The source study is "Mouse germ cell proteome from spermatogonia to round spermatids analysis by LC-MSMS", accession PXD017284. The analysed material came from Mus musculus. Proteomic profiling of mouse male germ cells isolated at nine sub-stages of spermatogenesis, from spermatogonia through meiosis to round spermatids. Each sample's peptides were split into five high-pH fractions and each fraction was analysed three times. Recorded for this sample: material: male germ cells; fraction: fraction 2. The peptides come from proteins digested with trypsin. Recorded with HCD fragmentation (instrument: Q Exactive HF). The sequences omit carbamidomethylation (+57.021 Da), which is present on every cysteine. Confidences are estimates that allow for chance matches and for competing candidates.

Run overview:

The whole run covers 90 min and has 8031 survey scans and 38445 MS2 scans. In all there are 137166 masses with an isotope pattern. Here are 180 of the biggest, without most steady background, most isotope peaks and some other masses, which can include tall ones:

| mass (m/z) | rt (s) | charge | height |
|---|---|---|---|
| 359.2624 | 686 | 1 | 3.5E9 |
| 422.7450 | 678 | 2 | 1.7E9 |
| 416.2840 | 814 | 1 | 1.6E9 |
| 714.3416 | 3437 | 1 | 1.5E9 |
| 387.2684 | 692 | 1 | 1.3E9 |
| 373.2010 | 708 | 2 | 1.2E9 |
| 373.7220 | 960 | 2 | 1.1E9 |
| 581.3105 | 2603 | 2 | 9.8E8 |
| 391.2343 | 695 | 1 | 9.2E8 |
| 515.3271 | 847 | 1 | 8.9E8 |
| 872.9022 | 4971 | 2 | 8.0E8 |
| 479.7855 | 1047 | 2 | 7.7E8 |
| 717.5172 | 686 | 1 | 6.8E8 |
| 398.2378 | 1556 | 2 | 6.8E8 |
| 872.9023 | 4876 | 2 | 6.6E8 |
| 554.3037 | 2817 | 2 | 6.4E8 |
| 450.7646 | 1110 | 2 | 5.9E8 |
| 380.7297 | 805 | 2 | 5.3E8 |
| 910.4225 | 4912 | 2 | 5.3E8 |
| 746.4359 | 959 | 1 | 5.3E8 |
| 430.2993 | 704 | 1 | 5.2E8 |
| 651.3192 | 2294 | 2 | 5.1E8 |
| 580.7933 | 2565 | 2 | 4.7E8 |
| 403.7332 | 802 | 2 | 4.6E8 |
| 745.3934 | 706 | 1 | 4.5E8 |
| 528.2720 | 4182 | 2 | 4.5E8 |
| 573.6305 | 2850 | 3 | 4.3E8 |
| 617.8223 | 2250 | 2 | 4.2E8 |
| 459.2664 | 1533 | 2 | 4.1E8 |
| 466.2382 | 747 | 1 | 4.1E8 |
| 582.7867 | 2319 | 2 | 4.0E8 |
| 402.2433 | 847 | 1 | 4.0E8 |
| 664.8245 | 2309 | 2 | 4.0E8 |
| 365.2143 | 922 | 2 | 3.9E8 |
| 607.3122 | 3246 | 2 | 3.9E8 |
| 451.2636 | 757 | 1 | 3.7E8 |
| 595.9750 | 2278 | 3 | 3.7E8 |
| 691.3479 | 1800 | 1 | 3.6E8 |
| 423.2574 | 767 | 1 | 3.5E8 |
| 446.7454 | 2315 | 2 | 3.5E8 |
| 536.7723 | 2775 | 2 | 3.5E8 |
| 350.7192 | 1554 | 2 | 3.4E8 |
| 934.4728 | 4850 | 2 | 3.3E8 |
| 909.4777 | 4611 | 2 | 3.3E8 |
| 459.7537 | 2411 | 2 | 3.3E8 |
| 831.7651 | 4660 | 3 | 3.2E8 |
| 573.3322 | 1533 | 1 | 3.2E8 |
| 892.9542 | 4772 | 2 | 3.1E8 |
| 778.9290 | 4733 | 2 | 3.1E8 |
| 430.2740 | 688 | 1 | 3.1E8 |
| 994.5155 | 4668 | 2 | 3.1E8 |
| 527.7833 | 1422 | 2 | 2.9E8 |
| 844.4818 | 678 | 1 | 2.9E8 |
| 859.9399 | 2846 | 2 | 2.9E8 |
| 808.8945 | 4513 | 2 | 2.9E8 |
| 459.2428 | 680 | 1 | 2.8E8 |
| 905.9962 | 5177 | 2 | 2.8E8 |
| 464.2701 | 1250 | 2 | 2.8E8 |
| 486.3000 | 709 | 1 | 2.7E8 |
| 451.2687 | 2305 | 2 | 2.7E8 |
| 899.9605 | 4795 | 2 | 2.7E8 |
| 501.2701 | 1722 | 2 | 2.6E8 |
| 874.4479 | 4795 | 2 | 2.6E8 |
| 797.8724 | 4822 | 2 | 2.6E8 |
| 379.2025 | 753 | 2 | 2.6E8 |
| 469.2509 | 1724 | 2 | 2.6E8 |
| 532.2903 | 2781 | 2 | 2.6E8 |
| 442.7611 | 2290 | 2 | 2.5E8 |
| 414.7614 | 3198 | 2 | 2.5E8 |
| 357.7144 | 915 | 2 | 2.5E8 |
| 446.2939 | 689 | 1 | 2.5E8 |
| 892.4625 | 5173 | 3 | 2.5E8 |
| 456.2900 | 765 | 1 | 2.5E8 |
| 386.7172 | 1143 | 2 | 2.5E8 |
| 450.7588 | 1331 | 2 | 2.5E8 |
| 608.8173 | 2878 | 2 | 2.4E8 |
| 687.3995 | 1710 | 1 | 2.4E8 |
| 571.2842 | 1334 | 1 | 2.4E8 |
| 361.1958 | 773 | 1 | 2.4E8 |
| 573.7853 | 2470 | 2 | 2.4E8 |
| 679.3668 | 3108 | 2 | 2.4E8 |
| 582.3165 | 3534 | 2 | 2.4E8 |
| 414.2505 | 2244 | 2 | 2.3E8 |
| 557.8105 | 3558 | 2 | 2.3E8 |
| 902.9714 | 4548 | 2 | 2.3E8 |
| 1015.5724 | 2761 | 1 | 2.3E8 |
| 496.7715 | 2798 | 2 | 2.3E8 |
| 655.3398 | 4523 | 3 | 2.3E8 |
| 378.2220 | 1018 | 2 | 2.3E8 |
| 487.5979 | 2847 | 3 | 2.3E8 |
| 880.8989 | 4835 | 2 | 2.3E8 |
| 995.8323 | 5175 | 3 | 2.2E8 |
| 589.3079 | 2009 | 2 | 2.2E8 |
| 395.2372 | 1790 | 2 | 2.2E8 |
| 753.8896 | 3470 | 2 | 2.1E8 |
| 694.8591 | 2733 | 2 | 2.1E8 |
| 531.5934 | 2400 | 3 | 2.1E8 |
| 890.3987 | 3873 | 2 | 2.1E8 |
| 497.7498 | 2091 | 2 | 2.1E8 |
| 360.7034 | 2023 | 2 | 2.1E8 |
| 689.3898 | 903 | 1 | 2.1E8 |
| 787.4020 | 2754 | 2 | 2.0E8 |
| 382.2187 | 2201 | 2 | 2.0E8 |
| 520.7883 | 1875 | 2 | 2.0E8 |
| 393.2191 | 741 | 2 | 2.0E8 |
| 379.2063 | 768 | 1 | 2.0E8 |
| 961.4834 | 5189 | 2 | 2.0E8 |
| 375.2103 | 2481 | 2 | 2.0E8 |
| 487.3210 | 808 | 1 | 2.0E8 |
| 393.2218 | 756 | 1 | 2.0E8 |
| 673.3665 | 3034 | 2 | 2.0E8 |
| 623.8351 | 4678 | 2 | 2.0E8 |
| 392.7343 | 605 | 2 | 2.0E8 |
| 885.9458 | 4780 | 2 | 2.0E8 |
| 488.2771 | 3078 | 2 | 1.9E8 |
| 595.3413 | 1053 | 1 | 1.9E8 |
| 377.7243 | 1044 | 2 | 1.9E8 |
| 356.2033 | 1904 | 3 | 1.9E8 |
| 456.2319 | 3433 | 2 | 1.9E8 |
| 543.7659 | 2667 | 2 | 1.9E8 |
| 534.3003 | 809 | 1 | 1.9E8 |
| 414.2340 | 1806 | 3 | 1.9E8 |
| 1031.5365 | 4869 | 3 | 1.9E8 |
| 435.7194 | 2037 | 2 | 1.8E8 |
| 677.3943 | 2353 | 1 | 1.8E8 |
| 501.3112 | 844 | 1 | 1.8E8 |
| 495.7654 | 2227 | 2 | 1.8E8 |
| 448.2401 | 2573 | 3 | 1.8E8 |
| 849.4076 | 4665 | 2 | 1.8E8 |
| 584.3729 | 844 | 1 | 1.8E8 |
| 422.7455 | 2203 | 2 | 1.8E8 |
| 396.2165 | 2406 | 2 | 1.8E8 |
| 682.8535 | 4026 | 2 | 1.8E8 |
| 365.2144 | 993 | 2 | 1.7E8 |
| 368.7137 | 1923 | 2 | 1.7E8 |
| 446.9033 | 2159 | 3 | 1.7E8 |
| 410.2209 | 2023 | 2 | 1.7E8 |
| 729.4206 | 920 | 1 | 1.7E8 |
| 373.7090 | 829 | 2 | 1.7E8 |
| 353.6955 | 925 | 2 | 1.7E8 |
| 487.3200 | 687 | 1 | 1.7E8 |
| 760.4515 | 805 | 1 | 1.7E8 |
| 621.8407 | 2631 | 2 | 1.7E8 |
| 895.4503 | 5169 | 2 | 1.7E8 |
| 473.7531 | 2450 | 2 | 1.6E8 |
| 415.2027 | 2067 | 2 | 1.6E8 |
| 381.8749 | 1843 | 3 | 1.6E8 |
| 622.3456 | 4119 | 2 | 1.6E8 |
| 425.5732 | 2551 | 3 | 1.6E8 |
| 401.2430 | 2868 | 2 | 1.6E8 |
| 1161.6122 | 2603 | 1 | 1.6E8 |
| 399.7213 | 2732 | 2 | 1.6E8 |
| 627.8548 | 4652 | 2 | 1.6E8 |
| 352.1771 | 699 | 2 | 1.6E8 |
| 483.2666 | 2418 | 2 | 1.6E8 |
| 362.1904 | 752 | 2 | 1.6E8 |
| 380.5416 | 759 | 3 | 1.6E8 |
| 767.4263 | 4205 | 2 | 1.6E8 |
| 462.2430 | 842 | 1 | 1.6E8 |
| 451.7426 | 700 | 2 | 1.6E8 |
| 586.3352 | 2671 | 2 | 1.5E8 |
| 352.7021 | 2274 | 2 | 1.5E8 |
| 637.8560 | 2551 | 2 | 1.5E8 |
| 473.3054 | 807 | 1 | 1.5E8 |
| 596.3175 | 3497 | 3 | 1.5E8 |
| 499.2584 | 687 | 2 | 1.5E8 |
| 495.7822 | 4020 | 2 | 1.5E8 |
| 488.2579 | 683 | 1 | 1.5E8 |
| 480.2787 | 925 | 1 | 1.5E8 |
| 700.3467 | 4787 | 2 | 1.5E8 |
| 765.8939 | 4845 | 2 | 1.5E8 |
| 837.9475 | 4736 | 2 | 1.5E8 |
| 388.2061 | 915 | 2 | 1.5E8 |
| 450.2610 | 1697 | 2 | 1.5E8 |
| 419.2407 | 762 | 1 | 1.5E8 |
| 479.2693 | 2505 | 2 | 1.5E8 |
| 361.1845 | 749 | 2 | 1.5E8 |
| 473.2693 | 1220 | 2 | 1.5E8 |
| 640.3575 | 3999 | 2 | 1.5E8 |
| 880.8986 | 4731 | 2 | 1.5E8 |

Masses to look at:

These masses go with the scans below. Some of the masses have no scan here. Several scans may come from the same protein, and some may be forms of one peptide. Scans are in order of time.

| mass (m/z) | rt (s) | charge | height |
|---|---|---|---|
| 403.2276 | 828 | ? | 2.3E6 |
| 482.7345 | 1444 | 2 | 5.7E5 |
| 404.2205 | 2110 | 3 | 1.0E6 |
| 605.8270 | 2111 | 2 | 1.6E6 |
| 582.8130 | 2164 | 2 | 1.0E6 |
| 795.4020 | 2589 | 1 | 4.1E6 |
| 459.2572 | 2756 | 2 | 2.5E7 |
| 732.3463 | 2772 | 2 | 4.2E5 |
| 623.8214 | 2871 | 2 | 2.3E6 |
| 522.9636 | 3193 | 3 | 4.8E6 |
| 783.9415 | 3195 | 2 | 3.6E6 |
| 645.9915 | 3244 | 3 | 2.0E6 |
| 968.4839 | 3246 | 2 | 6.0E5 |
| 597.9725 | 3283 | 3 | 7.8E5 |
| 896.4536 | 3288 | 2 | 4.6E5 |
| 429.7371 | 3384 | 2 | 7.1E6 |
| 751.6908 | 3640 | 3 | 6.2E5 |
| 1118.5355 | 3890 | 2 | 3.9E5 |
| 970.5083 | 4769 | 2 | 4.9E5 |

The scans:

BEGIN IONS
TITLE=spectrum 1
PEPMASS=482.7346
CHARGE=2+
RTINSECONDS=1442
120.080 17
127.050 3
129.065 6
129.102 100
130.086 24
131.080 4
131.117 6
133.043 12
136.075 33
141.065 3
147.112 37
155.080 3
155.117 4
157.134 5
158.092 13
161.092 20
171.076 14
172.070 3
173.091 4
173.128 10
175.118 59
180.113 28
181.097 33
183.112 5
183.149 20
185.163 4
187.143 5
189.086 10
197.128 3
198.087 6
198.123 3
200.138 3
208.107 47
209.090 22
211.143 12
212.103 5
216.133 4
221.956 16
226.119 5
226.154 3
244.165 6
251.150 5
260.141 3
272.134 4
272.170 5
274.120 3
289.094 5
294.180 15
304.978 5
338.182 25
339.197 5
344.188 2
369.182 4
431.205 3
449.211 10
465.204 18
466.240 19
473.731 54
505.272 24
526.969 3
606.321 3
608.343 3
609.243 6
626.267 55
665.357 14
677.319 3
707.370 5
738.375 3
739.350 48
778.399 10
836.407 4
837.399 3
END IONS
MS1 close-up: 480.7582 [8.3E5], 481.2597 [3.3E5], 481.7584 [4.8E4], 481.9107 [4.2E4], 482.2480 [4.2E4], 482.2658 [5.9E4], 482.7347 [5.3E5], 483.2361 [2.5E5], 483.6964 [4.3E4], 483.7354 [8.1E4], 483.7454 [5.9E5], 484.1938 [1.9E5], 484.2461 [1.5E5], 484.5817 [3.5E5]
Best match: QPLCQYR
Confidence in the match: 99%
Not ruled out: none close
Peaks accounted for: [(175.12, "y1+"), (338.18, "y2+"), (466.24, "y3+"), (626.27, "y4+"), (739.35, "y5+"), (836.41, "y6+"), (226.12, "b2+"), (339.20, "b3+"), (158.09, "y1-NH3+"), (449.21, "y3-NH3+"), (609.24, "y4-NH3+"), (208.11, "b2-H2O+"), (209.09, "b2-NH3+"), (198.12, "a2+"), (473.73, "p-H2O++"), (183.15, "internal-PL-CO"), (211.14, "internal-PL"), (274.12, "internal-LC"), (289.09, "internal-CQ"), (133.04, "Imm-C(cam)"), (136.08, "Imm-Y")]

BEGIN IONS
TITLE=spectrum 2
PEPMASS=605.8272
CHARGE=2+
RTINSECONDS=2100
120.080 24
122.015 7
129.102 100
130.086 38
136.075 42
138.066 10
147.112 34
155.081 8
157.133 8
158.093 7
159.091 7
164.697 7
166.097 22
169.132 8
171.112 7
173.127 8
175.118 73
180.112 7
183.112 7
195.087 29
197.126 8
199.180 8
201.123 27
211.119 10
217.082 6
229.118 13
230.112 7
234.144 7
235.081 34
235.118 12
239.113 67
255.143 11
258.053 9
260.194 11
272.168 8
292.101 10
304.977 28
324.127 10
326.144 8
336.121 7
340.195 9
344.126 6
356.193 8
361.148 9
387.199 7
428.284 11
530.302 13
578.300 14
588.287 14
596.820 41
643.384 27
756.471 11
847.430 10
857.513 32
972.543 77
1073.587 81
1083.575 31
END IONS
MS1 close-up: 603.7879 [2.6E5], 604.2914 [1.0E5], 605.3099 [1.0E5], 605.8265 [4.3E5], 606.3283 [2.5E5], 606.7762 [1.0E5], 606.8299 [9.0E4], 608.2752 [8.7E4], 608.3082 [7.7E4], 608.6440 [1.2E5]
Best match: HTDTIIQNIR
Confidence in the match: 99%
Not ruled out: none close
Peaks accounted for: [(175.12, "y1+"), (530.30, "y4+"), (643.38, "y5+"), (756.47, "y6+"), (857.51, "y7+"), (972.54, "y8+"), (1073.59, "y9+"), (239.11, "b2+"), (158.09, "y1-NH3+"), (211.12, "a2+"), (326.14, "a3+"), (596.82, "p-H2O++"), (356.19, "internal-IQN")]

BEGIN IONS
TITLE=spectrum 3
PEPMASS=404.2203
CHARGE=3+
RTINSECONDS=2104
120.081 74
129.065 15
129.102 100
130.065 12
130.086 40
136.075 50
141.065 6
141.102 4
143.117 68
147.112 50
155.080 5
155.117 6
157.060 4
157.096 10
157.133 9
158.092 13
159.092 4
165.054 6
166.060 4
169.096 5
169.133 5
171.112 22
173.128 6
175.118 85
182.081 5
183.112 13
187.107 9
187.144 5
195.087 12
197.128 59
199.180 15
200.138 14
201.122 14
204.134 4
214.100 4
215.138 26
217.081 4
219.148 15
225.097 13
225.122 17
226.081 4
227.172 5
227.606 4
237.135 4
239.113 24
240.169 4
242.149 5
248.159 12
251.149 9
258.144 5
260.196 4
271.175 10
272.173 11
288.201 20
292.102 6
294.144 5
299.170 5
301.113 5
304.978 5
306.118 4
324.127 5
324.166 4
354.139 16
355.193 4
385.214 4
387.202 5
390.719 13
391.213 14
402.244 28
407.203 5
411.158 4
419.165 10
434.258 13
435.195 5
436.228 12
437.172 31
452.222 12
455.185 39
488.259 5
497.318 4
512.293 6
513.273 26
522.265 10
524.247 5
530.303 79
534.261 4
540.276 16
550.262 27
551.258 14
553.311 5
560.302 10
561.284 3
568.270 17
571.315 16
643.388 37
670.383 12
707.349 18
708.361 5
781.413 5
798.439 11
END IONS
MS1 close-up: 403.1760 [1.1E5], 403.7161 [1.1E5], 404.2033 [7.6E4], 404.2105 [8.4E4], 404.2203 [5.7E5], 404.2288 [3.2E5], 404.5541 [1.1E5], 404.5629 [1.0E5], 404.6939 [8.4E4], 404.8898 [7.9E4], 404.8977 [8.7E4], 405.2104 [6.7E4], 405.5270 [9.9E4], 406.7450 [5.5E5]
The same neutral mass as scan 2, at another charge and at about the same time. Recurring here: that scan's b2+, y1+, y4+ and y5+.
Best match: HTDTIIQNIR
Confidence in the match: 99%
Not ruled out: none close
Peaks accounted for: [(175.12, "y1+"), (288.20, "y2+"), (402.24, "y3+"), (530.30, "y4+"), (643.39, "y5+"), (239.11, "b2+"), (354.14, "b3+"), (455.19, "b4+"), (568.27, "b5+"), (158.09, "y1-NH3+"), (271.18, "y2-NH3+"), (385.21, "y3-NH3+"), (512.29, "y4-H2O+"), (513.27, "y4-NH3+"), (437.17, "b4-H2O+"), (550.26, "b5-H2O+"), (540.28, "a5+")]
Probably mixed in: ELGIQVHSVTK [z=3] - y1+ 147.11, y2+ 248.16, y4+ 434.26, y5+ 571.32, y6+ 670.38, y7+ 798.44

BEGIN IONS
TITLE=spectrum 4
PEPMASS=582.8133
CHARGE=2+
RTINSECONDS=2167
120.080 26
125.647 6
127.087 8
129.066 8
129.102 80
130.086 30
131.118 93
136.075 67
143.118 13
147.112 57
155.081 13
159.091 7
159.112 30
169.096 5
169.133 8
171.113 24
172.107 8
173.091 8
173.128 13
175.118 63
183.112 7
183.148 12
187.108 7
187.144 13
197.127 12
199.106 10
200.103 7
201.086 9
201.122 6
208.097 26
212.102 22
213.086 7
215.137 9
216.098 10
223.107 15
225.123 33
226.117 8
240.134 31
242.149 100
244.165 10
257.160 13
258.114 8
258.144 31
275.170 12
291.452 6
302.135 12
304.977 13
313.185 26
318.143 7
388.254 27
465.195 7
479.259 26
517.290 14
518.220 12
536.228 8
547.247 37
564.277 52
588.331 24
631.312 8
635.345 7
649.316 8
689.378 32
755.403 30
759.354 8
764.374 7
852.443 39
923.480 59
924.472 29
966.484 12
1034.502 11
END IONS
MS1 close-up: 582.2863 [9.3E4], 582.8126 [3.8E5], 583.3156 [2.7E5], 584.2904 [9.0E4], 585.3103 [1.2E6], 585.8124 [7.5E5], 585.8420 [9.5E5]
Best match: IQAYTAELQK
Confidence in the match: 99%
Not ruled out: none close
Peaks accounted for: [(147.11, "y1+"), (275.17, "y2+"), (388.25, "y3+"), (517.29, "y4+"), (588.33, "y5+"), (689.38, "y6+"), (852.44, "y7+"), (923.48, "y8+"), (242.15, "b2+"), (313.19, "b3+"), (129.10, "y1-H2O+"), (130.09, "y1-NH3+"), (257.16, "y2-H2O+"), (258.14, "y2-NH3+"), (1034.50, "y9-NH3+"), (225.12, "b2-NH3+"), (302.14, "internal-TAE"), (465.20, "internal-YTAE"), (136.08, "Imm-Y")]

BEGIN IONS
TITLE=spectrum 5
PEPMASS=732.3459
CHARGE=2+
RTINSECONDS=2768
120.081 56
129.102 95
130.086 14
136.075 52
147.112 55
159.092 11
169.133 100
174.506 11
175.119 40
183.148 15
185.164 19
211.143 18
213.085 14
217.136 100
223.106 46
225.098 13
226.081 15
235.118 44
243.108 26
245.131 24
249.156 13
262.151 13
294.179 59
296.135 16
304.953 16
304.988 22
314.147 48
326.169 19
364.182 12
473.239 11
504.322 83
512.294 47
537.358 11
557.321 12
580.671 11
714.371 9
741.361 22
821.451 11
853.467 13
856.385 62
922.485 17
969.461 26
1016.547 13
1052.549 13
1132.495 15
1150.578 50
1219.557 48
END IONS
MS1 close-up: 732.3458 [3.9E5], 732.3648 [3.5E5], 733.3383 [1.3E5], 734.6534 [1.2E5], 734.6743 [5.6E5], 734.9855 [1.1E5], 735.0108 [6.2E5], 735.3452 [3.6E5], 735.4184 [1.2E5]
Best match: LMSYLDNDHLSR
Confidence in the match: 99%
Not ruled out: none close
Peaks accounted for: [(175.12, "y1+"), (262.15, "y2+"), (512.29, "y4+"), (741.36, "y6+"), (856.39, "y7+"), (969.46, "y8+"), (1219.56, "y10+"), (245.13, "b2+"), (217.14, "a2+"), (364.18, "internal-SYL"), (136.08, "Imm-Y")]

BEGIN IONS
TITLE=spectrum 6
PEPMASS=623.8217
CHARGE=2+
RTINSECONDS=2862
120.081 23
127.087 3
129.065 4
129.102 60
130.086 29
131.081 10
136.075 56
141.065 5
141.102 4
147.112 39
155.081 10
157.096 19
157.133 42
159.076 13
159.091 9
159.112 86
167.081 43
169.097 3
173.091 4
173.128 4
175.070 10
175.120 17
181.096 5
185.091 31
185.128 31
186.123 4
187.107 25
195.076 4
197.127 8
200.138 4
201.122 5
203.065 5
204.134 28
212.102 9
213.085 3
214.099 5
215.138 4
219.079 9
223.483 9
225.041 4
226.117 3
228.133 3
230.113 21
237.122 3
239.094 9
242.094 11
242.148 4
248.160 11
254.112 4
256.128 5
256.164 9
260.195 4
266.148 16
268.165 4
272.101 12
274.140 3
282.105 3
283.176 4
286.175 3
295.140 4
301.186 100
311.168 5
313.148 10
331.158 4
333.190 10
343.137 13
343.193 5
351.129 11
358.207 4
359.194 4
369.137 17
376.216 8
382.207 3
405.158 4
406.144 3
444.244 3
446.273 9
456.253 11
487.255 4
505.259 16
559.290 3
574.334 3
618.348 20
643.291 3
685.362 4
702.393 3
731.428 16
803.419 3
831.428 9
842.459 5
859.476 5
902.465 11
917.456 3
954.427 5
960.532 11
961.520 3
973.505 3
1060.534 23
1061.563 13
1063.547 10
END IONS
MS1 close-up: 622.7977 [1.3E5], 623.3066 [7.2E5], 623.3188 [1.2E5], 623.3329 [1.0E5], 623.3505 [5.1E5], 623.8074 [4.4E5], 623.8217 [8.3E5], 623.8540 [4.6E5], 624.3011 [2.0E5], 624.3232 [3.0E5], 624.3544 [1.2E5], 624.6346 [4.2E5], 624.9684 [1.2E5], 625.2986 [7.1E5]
Best match: SVSAAEQQLWK
Confidence in the match: 99%
Not ruled out: none close
Peaks accounted for: [(147.11, "y1+"), (333.19, "y2+"), (446.27, "y3+"), (574.33, "y4+"), (702.39, "y5+"), (831.43, "y6+"), (902.47, "y7+"), (973.51, "y8+"), (487.26, "y8++"), (1060.53, "y9+"), (187.11, "b2+"), (274.14, "b3+"), (129.10, "y1-H2O+"), (130.09, "y1-NH3+"), (685.36, "y5-NH3+"), (169.10, "b2-H2O+"), (256.13, "b3-H2O+"), (159.11, "a2+"), (212.10, "internal-SAA-H2O"), (230.11, "internal-SAA"), (159.09, "Imm-W")]

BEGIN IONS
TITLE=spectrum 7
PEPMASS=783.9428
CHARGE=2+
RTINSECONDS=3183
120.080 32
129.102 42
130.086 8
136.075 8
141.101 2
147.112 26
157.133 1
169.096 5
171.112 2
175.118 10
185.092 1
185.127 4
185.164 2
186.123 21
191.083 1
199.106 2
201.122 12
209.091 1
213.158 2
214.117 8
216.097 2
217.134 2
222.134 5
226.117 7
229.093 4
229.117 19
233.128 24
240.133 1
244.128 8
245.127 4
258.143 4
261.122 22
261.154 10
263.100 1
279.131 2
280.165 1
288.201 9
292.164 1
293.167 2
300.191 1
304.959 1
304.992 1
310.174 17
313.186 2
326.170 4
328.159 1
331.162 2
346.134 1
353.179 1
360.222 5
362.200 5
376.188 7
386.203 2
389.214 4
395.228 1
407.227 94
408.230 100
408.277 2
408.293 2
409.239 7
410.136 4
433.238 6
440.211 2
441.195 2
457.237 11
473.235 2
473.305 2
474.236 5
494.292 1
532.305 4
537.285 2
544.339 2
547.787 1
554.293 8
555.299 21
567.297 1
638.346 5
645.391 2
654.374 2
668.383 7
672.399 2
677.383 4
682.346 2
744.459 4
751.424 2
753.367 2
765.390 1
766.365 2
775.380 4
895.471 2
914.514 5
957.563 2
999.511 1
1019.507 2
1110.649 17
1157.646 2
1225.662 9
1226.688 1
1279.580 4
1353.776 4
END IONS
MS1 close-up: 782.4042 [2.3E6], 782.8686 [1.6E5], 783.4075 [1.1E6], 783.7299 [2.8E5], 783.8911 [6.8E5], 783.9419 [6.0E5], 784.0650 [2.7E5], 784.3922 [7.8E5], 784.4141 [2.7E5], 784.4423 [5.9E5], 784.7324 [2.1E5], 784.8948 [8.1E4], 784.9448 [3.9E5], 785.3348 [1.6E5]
Best match: NVKDPVEIQALVNK
Confidence in the match: 99%
Not ruled out: none close
Peaks accounted for: [(147.11, "y1+"), (261.15, "y2+"), (360.22, "y3+"), (473.31, "y4+"), (544.34, "y5+"), (672.40, "y6+"), (914.51, "y8+"), (1110.65, "y10+"), (1225.66, "y11+"), (1353.78, "y12+"), (677.38, "y12++"), (214.12, "b2+"), (457.24, "b4+"), (554.29, "b5+"), (895.47, "b8+"), (547.79, "b10++"), (129.10, "y1-H2O+"), (130.09, "y1-NH3+"), (244.13, "y2-NH3+"), (668.38, "y12-H2O++"), (440.21, "b4-NH3+"), (765.39, "b7-NH3+"), (186.12, "a2+"), (313.19, "internal-IQA"), (326.17, "internal-PVE"), (441.20, "internal-DPVE"), (638.35, "internal-PVEIQA")]

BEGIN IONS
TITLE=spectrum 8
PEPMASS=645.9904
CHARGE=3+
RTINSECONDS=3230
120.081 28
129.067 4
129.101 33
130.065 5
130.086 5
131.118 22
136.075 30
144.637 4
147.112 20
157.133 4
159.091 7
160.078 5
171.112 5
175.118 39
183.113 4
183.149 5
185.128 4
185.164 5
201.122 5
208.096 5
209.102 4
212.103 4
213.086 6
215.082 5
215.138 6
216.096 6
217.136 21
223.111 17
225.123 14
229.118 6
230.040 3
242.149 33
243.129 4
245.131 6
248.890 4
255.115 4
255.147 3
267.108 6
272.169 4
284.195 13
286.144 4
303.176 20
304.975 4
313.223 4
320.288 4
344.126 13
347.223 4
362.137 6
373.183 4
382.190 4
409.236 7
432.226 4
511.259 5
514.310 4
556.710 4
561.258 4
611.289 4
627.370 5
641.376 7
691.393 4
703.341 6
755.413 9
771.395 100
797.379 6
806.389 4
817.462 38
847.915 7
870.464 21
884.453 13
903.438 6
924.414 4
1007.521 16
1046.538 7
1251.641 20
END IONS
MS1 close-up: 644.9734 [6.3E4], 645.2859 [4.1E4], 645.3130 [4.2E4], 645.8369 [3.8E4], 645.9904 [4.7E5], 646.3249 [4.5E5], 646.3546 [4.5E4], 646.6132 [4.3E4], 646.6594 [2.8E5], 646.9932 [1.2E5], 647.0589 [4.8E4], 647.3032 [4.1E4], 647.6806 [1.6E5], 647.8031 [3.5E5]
Best match: IQTNNNPFHVPIEEQR
Confidence in the match: 99%
Not ruled out: none close
Peaks accounted for: [(175.12, "y1+"), (303.18, "y2+"), (561.26, "y4+"), (771.40, "y6+"), (870.46, "y7+"), (1007.52, "y8+"), (1251.64, "y10+"), (847.92, "y14++"), (242.15, "b2+"), (225.12, "b2-NH3+"), (212.10, "internal-NP"), (216.10, "internal-TN"), (691.39, "internal-PFHVPI"), (120.08, "Imm-F")]

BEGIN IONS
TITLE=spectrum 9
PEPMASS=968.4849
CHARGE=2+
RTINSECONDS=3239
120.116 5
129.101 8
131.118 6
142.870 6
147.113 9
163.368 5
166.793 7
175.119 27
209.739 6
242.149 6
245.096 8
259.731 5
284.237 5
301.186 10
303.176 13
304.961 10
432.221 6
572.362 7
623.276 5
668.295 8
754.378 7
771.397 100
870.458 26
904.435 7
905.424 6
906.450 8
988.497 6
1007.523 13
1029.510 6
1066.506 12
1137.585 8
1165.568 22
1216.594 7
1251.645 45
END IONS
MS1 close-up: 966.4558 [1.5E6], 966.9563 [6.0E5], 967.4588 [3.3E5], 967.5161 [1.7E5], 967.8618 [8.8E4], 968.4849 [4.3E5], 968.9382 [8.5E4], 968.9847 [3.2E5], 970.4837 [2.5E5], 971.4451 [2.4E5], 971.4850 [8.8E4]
Same neutral mass as scan 8, in a different charge state and at about the same time. The peaks in common include scan 8's b2+, y1+, y2+, y6+, y7+, y8+ and y10+.
Best match: IQTNNNPFHVPIEEQR
Confidence in the match: 99%
Not ruled out: none close
Peaks accounted for: [(175.12, "y1+"), (303.18, "y2+"), (432.22, "y3+"), (771.40, "y6+"), (870.46, "y7+"), (1007.52, "y8+"), (1251.65, "y10+"), (242.15, "b2+"), (1066.51, "b9+"), (1165.57, "b10+"), (754.38, "y6-NH3+"), (668.30, "b6-NH3+")]

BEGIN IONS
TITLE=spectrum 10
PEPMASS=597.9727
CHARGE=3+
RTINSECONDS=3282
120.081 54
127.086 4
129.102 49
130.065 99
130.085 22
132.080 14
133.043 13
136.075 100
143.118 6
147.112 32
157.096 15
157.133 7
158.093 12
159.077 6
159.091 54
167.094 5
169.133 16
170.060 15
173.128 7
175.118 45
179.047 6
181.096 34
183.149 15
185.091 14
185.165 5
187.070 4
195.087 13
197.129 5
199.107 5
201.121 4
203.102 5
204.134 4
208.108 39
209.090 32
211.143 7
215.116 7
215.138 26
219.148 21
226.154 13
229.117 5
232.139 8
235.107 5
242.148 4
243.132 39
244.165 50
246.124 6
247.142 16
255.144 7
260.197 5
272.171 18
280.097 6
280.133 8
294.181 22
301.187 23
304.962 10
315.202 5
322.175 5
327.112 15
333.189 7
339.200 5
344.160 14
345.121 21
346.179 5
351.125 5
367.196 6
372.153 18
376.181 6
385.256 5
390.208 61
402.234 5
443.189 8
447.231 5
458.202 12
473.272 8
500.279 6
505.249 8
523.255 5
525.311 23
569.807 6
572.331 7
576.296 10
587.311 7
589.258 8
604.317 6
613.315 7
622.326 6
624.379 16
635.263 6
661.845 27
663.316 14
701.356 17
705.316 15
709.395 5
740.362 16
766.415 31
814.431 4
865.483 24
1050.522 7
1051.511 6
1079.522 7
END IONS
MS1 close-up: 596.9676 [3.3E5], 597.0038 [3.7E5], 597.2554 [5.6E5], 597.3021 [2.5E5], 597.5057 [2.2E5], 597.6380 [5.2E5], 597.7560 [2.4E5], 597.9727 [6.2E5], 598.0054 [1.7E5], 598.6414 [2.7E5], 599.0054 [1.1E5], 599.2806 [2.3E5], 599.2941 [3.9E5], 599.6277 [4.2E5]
Best match: EPLEPSCIVGHVASAPK isolated at M+1
Confidence in the match: 99%
Not ruled out: none close
Peaks accounted for: [(147.11, "y1+"), (244.17, "y2+"), (315.20, "y3+"), (402.23, "y4+"), (473.27, "y5+"), (572.33, "y6+"), (709.40, "y7+"), (766.42, "y8+"), (865.48, "y9+"), (569.81, "y11++"), (613.32, "y12++"), (661.85, "y13++"), (129.10, "y1-H2O+"), (130.09, "y1-NH3+"), (226.15, "y2-H2O+"), (604.32, "y12-H2O++"), (209.09, "b2-H2O+"), (322.18, "b3-H2O+"), (199.11, "a2+"), (133.04, "Imm-C(cam)")]

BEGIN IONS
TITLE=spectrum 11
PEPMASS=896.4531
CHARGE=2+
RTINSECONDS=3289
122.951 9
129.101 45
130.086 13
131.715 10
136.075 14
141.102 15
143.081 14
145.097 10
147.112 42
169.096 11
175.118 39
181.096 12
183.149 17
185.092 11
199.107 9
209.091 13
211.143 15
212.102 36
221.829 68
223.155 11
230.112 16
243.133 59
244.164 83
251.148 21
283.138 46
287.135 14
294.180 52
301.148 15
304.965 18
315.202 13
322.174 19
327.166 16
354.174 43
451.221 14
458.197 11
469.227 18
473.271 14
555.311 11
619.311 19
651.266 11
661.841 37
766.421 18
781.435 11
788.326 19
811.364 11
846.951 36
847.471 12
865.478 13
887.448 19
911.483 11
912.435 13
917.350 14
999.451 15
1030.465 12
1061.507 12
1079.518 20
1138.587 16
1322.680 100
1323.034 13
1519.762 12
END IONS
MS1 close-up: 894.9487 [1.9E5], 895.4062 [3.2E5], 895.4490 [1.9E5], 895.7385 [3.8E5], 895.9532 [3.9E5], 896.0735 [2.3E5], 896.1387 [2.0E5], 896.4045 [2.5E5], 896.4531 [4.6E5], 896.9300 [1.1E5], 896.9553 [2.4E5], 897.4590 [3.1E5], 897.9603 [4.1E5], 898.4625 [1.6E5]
Best match: EPLEPSCIVGHVASAPK isolated at M+1
Confidence in the match: 99%
Not ruled out: none close
Peaks accounted for: [(147.11, "y1+"), (244.16, "y2+"), (315.20, "y3+"), (473.27, "y5+"), (766.42, "y8+"), (865.48, "y9+"), (1138.59, "y11+"), (1322.68, "y13+"), (661.84, "y13++"), (469.23, "b4+"), (129.10, "y1-H2O+"), (130.09, "y1-NH3+"), (555.31, "y6-NH3+"), (847.47, "y9-H2O+"), (209.09, "b2-H2O+"), (322.17, "b3-H2O+"), (451.22, "b4-H2O+"), (199.11, "a2+"), (887.45, "p-NH3++"), (212.10, "internal-ASA-H2O"), (230.11, "internal-ASA"), (327.17, "internal-ASAP")]

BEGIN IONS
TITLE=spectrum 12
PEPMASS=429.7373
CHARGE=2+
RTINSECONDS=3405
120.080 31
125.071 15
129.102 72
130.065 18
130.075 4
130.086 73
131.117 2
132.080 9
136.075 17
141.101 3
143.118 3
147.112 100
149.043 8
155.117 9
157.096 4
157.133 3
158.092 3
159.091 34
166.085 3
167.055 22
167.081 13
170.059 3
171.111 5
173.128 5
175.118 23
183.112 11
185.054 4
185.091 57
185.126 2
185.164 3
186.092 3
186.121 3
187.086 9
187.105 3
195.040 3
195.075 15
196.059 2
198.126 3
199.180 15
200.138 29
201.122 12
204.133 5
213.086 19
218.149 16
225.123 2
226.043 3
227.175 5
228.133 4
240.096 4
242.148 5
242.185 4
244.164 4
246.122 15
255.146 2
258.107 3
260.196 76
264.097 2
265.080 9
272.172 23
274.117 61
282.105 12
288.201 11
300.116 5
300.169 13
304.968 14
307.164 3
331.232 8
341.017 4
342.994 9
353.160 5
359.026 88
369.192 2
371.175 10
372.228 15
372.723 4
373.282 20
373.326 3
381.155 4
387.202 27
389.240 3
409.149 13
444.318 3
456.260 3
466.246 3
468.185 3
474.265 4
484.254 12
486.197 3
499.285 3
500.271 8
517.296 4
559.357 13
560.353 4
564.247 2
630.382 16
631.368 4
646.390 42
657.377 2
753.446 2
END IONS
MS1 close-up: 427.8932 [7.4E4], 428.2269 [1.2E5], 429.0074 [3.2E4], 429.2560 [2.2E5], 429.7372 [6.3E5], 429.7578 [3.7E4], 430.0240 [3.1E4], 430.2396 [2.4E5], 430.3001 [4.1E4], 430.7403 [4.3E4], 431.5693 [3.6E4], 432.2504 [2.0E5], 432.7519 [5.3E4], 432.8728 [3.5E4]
Best match: DPSWIIK
Confidence in the match: 99%
Not ruled out: none close
Peaks accounted for: [(147.11, "y1+"), (260.20, "y2+"), (373.28, "y3+"), (559.36, "y4+"), (646.39, "y5+"), (372.23, "y6++"), (213.09, "b2+"), (300.12, "b3+"), (486.20, "b4+"), (129.10, "y1-H2O+"), (130.09, "y1-NH3+"), (242.19, "y2-H2O+"), (195.08, "b2-H2O+"), (282.11, "b3-H2O+"), (468.19, "b4-H2O+"), (185.09, "a2+"), (369.19, "internal-SWI-H2O"), (387.20, "internal-SWI"), (484.25, "internal-PSWI"), (159.09, "Imm-W")]

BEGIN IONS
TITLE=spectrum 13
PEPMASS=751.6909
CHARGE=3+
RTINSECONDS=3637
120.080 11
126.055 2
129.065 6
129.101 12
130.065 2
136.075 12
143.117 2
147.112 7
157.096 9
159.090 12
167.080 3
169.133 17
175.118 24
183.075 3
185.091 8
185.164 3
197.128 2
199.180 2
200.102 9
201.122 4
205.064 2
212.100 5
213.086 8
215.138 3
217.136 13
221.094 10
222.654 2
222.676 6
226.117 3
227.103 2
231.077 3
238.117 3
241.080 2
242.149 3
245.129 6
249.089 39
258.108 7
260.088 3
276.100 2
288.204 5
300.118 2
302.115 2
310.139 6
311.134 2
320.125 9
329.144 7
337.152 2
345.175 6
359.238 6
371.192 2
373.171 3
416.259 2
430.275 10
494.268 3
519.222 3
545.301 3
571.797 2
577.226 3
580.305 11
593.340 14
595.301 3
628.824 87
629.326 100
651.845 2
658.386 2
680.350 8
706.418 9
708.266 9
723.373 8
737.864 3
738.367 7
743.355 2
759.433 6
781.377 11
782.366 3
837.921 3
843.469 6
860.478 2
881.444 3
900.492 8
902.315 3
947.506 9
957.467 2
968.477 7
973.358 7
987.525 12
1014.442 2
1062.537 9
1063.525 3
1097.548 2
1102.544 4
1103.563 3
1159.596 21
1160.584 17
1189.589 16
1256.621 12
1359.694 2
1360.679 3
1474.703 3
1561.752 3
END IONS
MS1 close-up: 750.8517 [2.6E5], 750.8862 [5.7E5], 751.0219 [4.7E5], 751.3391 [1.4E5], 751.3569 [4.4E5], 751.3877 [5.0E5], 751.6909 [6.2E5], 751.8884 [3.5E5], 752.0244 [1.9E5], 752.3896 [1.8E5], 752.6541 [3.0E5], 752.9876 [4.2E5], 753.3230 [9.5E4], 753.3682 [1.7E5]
Best match: M(+15.99)TAQELSN(+0.98)GISDSGHLYAALR isolated at M+2
Confidence in the match: 90%
Not ruled out: none close
Peaks accounted for: [(175.12, "y1+"), (288.20, "y2+"), (359.24, "y3+"), (430.28, "y4+"), (593.34, "y5+"), (706.42, "y6+"), (843.47, "y7+"), (900.49, "y8+"), (987.53, "y9+"), (494.27, "y9++"), (1102.54, "y10+"), (1189.59, "y11+"), (595.30, "y11++"), (651.85, "y12++"), (1359.69, "y13+"), (680.35, "y13++"), (1474.70, "y14+"), (737.86, "y14++"), (1561.75, "y15+"), (781.38, "y15++"), (837.92, "y16++"), (249.09, "b2+"), (320.13, "b3+"), (577.23, "b5+"), (957.47, "y18-H2O++"), (185.09, "b2-CH4SO+"), (231.08, "b2-H2O+"), (302.12, "b3-H2O+"), (221.09, "a2+"), (260.09, "internal-SN(+0.98)G"), (311.13, "internal-AQE-H2O"), (329.14, "internal-AQE"), (371.19, "internal-QEL"), (373.17, "internal-LSN(+0.98)G"), (136.08, "Imm-Y"), (738.37, "y14++ M+1")]

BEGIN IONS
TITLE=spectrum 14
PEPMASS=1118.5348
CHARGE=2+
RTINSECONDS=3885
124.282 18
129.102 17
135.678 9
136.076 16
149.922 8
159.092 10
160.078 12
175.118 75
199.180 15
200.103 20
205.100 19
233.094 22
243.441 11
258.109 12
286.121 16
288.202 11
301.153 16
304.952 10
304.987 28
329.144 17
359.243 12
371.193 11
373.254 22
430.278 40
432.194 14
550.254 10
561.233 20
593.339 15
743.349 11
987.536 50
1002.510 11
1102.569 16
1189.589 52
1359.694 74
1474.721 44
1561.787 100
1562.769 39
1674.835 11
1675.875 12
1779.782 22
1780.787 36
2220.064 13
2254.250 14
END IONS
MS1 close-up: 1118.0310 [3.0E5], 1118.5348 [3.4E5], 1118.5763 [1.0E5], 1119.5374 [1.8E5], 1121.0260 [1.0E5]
Best match: MTAQELSN(+0.98)GISDSGHLYAALR isolated at M+1
Confidence in the match: 90%
Not ruled out: none close
Peaks accounted for: [(175.12, "y1+"), (288.20, "y2+"), (359.24, "y3+"), (430.28, "y4+"), (593.34, "y5+"), (987.54, "y9+"), (1102.57, "y10+"), (1189.59, "y11+"), (1359.69, "y13+"), (1474.72, "y14+"), (1674.84, "y16+"), (233.09, "b2+"), (432.19, "b4+"), (561.23, "b5+"), (286.12, "b3-H2O+"), (743.35, "b7-H2O+"), (205.10, "a2+"), (200.10, "internal-AQ"), (258.11, "internal-QE"), (329.14, "internal-AQE"), (371.19, "internal-QEL"), (136.08, "Imm-Y")]

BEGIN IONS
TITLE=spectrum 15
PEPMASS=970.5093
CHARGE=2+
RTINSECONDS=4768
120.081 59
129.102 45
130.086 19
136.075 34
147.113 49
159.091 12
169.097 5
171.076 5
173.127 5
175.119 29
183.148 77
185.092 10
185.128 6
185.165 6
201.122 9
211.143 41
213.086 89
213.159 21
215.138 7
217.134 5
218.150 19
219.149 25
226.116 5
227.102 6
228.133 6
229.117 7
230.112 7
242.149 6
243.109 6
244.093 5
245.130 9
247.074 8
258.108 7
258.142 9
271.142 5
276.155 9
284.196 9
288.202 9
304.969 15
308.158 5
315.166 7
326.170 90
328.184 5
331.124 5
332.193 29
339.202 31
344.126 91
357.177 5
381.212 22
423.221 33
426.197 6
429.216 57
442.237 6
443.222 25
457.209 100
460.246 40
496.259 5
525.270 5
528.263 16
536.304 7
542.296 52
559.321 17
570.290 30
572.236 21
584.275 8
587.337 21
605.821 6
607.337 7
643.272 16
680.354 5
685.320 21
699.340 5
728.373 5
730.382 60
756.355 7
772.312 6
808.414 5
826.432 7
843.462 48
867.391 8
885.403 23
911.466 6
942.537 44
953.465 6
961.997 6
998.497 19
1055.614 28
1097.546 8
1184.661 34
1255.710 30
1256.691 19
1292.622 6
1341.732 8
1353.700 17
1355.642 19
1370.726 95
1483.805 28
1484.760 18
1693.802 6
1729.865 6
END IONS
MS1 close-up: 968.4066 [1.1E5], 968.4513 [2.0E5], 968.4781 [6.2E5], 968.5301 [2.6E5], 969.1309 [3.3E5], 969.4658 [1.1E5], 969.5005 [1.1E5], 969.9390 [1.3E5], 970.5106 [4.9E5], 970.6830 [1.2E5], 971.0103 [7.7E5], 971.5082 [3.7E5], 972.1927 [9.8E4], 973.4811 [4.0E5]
Best match: LPDMLN(+0.98)AEIVLGNVQNAK
Confidence in the match: 99%
Not ruled out: none close
Peaks accounted for: [(147.11, "y1+"), (218.15, "y2+"), (332.19, "y3+"), (460.25, "y4+"), (559.32, "y5+"), (730.38, "y7+"), (843.46, "y8+"), (942.54, "y9+"), (1055.61, "y10+"), (1184.66, "y11+"), (1255.71, "y12+"), (1370.73, "y13+"), (1483.81, "y14+"), (1729.87, "y16+"), (211.14, "b2+"), (326.17, "b3+"), (457.21, "b4+"), (570.29, "b5+"), (685.32, "b6+"), (756.36, "b7+"), (885.40, "b8+"), (998.50, "b9+"), (1097.55, "b10+"), (129.10, "y1-H2O+"), (130.09, "y1-NH3+"), (201.12, "y2-NH3+"), (315.17, "y3-NH3+"), (442.24, "y4-H2O+"), (443.22, "y4-NH3+"), (542.30, "y5-NH3+"), (826.43, "y8-NH3+"), (1353.70, "y13-NH3+"), (308.16, "b3-H2O+"), (867.39, "b8-H2O+"), (183.15, "a2+"), (429.22, "a4+"), (962.00, "p-NH3++"), (185.09, "internal-PD-CO"), (185.17, "internal-IV-CO"), (213.09, "internal-PD"), (213.16, "internal-IV"), (228.13, "internal-VQ"), (229.12, "internal-LN(+0.98)"), (243.11, "internal-QN"), (245.13, "internal-ML"), (247.07, "internal-DM"), (344.13, "internal-PDM"), (572.24, "internal-PDMLN(+0.98)"), (643.27, "internal-PDMLN(+0.98)A")]

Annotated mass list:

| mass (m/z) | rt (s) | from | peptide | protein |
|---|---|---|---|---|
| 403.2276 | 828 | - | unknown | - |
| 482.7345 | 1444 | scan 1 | QPLCQYR | Edrf1 |
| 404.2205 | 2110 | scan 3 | HTDTIIQNIR | Klhl15 |
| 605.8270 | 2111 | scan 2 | HTDTIIQNIR | Klhl15 |
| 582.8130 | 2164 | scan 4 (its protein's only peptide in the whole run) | IQAYTAELQK | Rtkn2 (rests on one peptide) |
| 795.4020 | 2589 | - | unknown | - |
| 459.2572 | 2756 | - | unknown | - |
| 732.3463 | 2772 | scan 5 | LMSYLDNDHLSR | Klhl15 |
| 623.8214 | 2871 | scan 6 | SVSAAEQQLWK | Edrf1 |
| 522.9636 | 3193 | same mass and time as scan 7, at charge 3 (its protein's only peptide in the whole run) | NVKDPVEIQALVNK | Lyrm4 (rests on one peptide) |
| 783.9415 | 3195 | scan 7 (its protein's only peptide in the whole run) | NVKDPVEIQALVNK | Lyrm4 (rests on one peptide) |
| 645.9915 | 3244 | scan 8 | IQTNNNPFHVPIEEQR | Rela |
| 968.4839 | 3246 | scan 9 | IQTNNNPFHVPIEEQR | Rela |
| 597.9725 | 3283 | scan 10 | EPLEPSCIVGHVASAPK isolated at M+1 | Edrf1 |
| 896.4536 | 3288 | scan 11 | EPLEPSCIVGHVASAPK isolated at M+1 | Edrf1 |
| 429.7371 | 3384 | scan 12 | DPSWIIK | Pitrm1 |
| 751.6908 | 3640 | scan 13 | M(+15.99)TAQELSN(+0.98)GISDSGHLYAALR isolated at M+2 | Pitrm1 |
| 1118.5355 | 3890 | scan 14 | MTAQELSN(+0.98)GISDSGHLYAALR isolated at M+1 | Pitrm1 |
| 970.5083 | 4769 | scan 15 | LPDMLN(+0.98)AEIVLGNVQNAK | Snrnp200 |

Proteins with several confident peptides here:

- Scans 1, 6, 10 and 11: 3 peptides of Erythroid differentiation-related factor 1 (Edrf1, Q6GQV7). These scans cover residues 267-283, 867-877 and 1016-1022 of its 1239 residues.
- Scans 2, 3 and 5: 2 peptides of Kelch-like protein 15 (Klhl15, A2AAX3). These scans cover residues 180-191 and 214-223 of its 604 residues.
- Scans 12, 13 and 14: 2 peptides of Presequence protease, mitochondrial (Pitrm1, Q8K411). These scans cover residues 705-725 and 1030-1036 of its 1036 residues.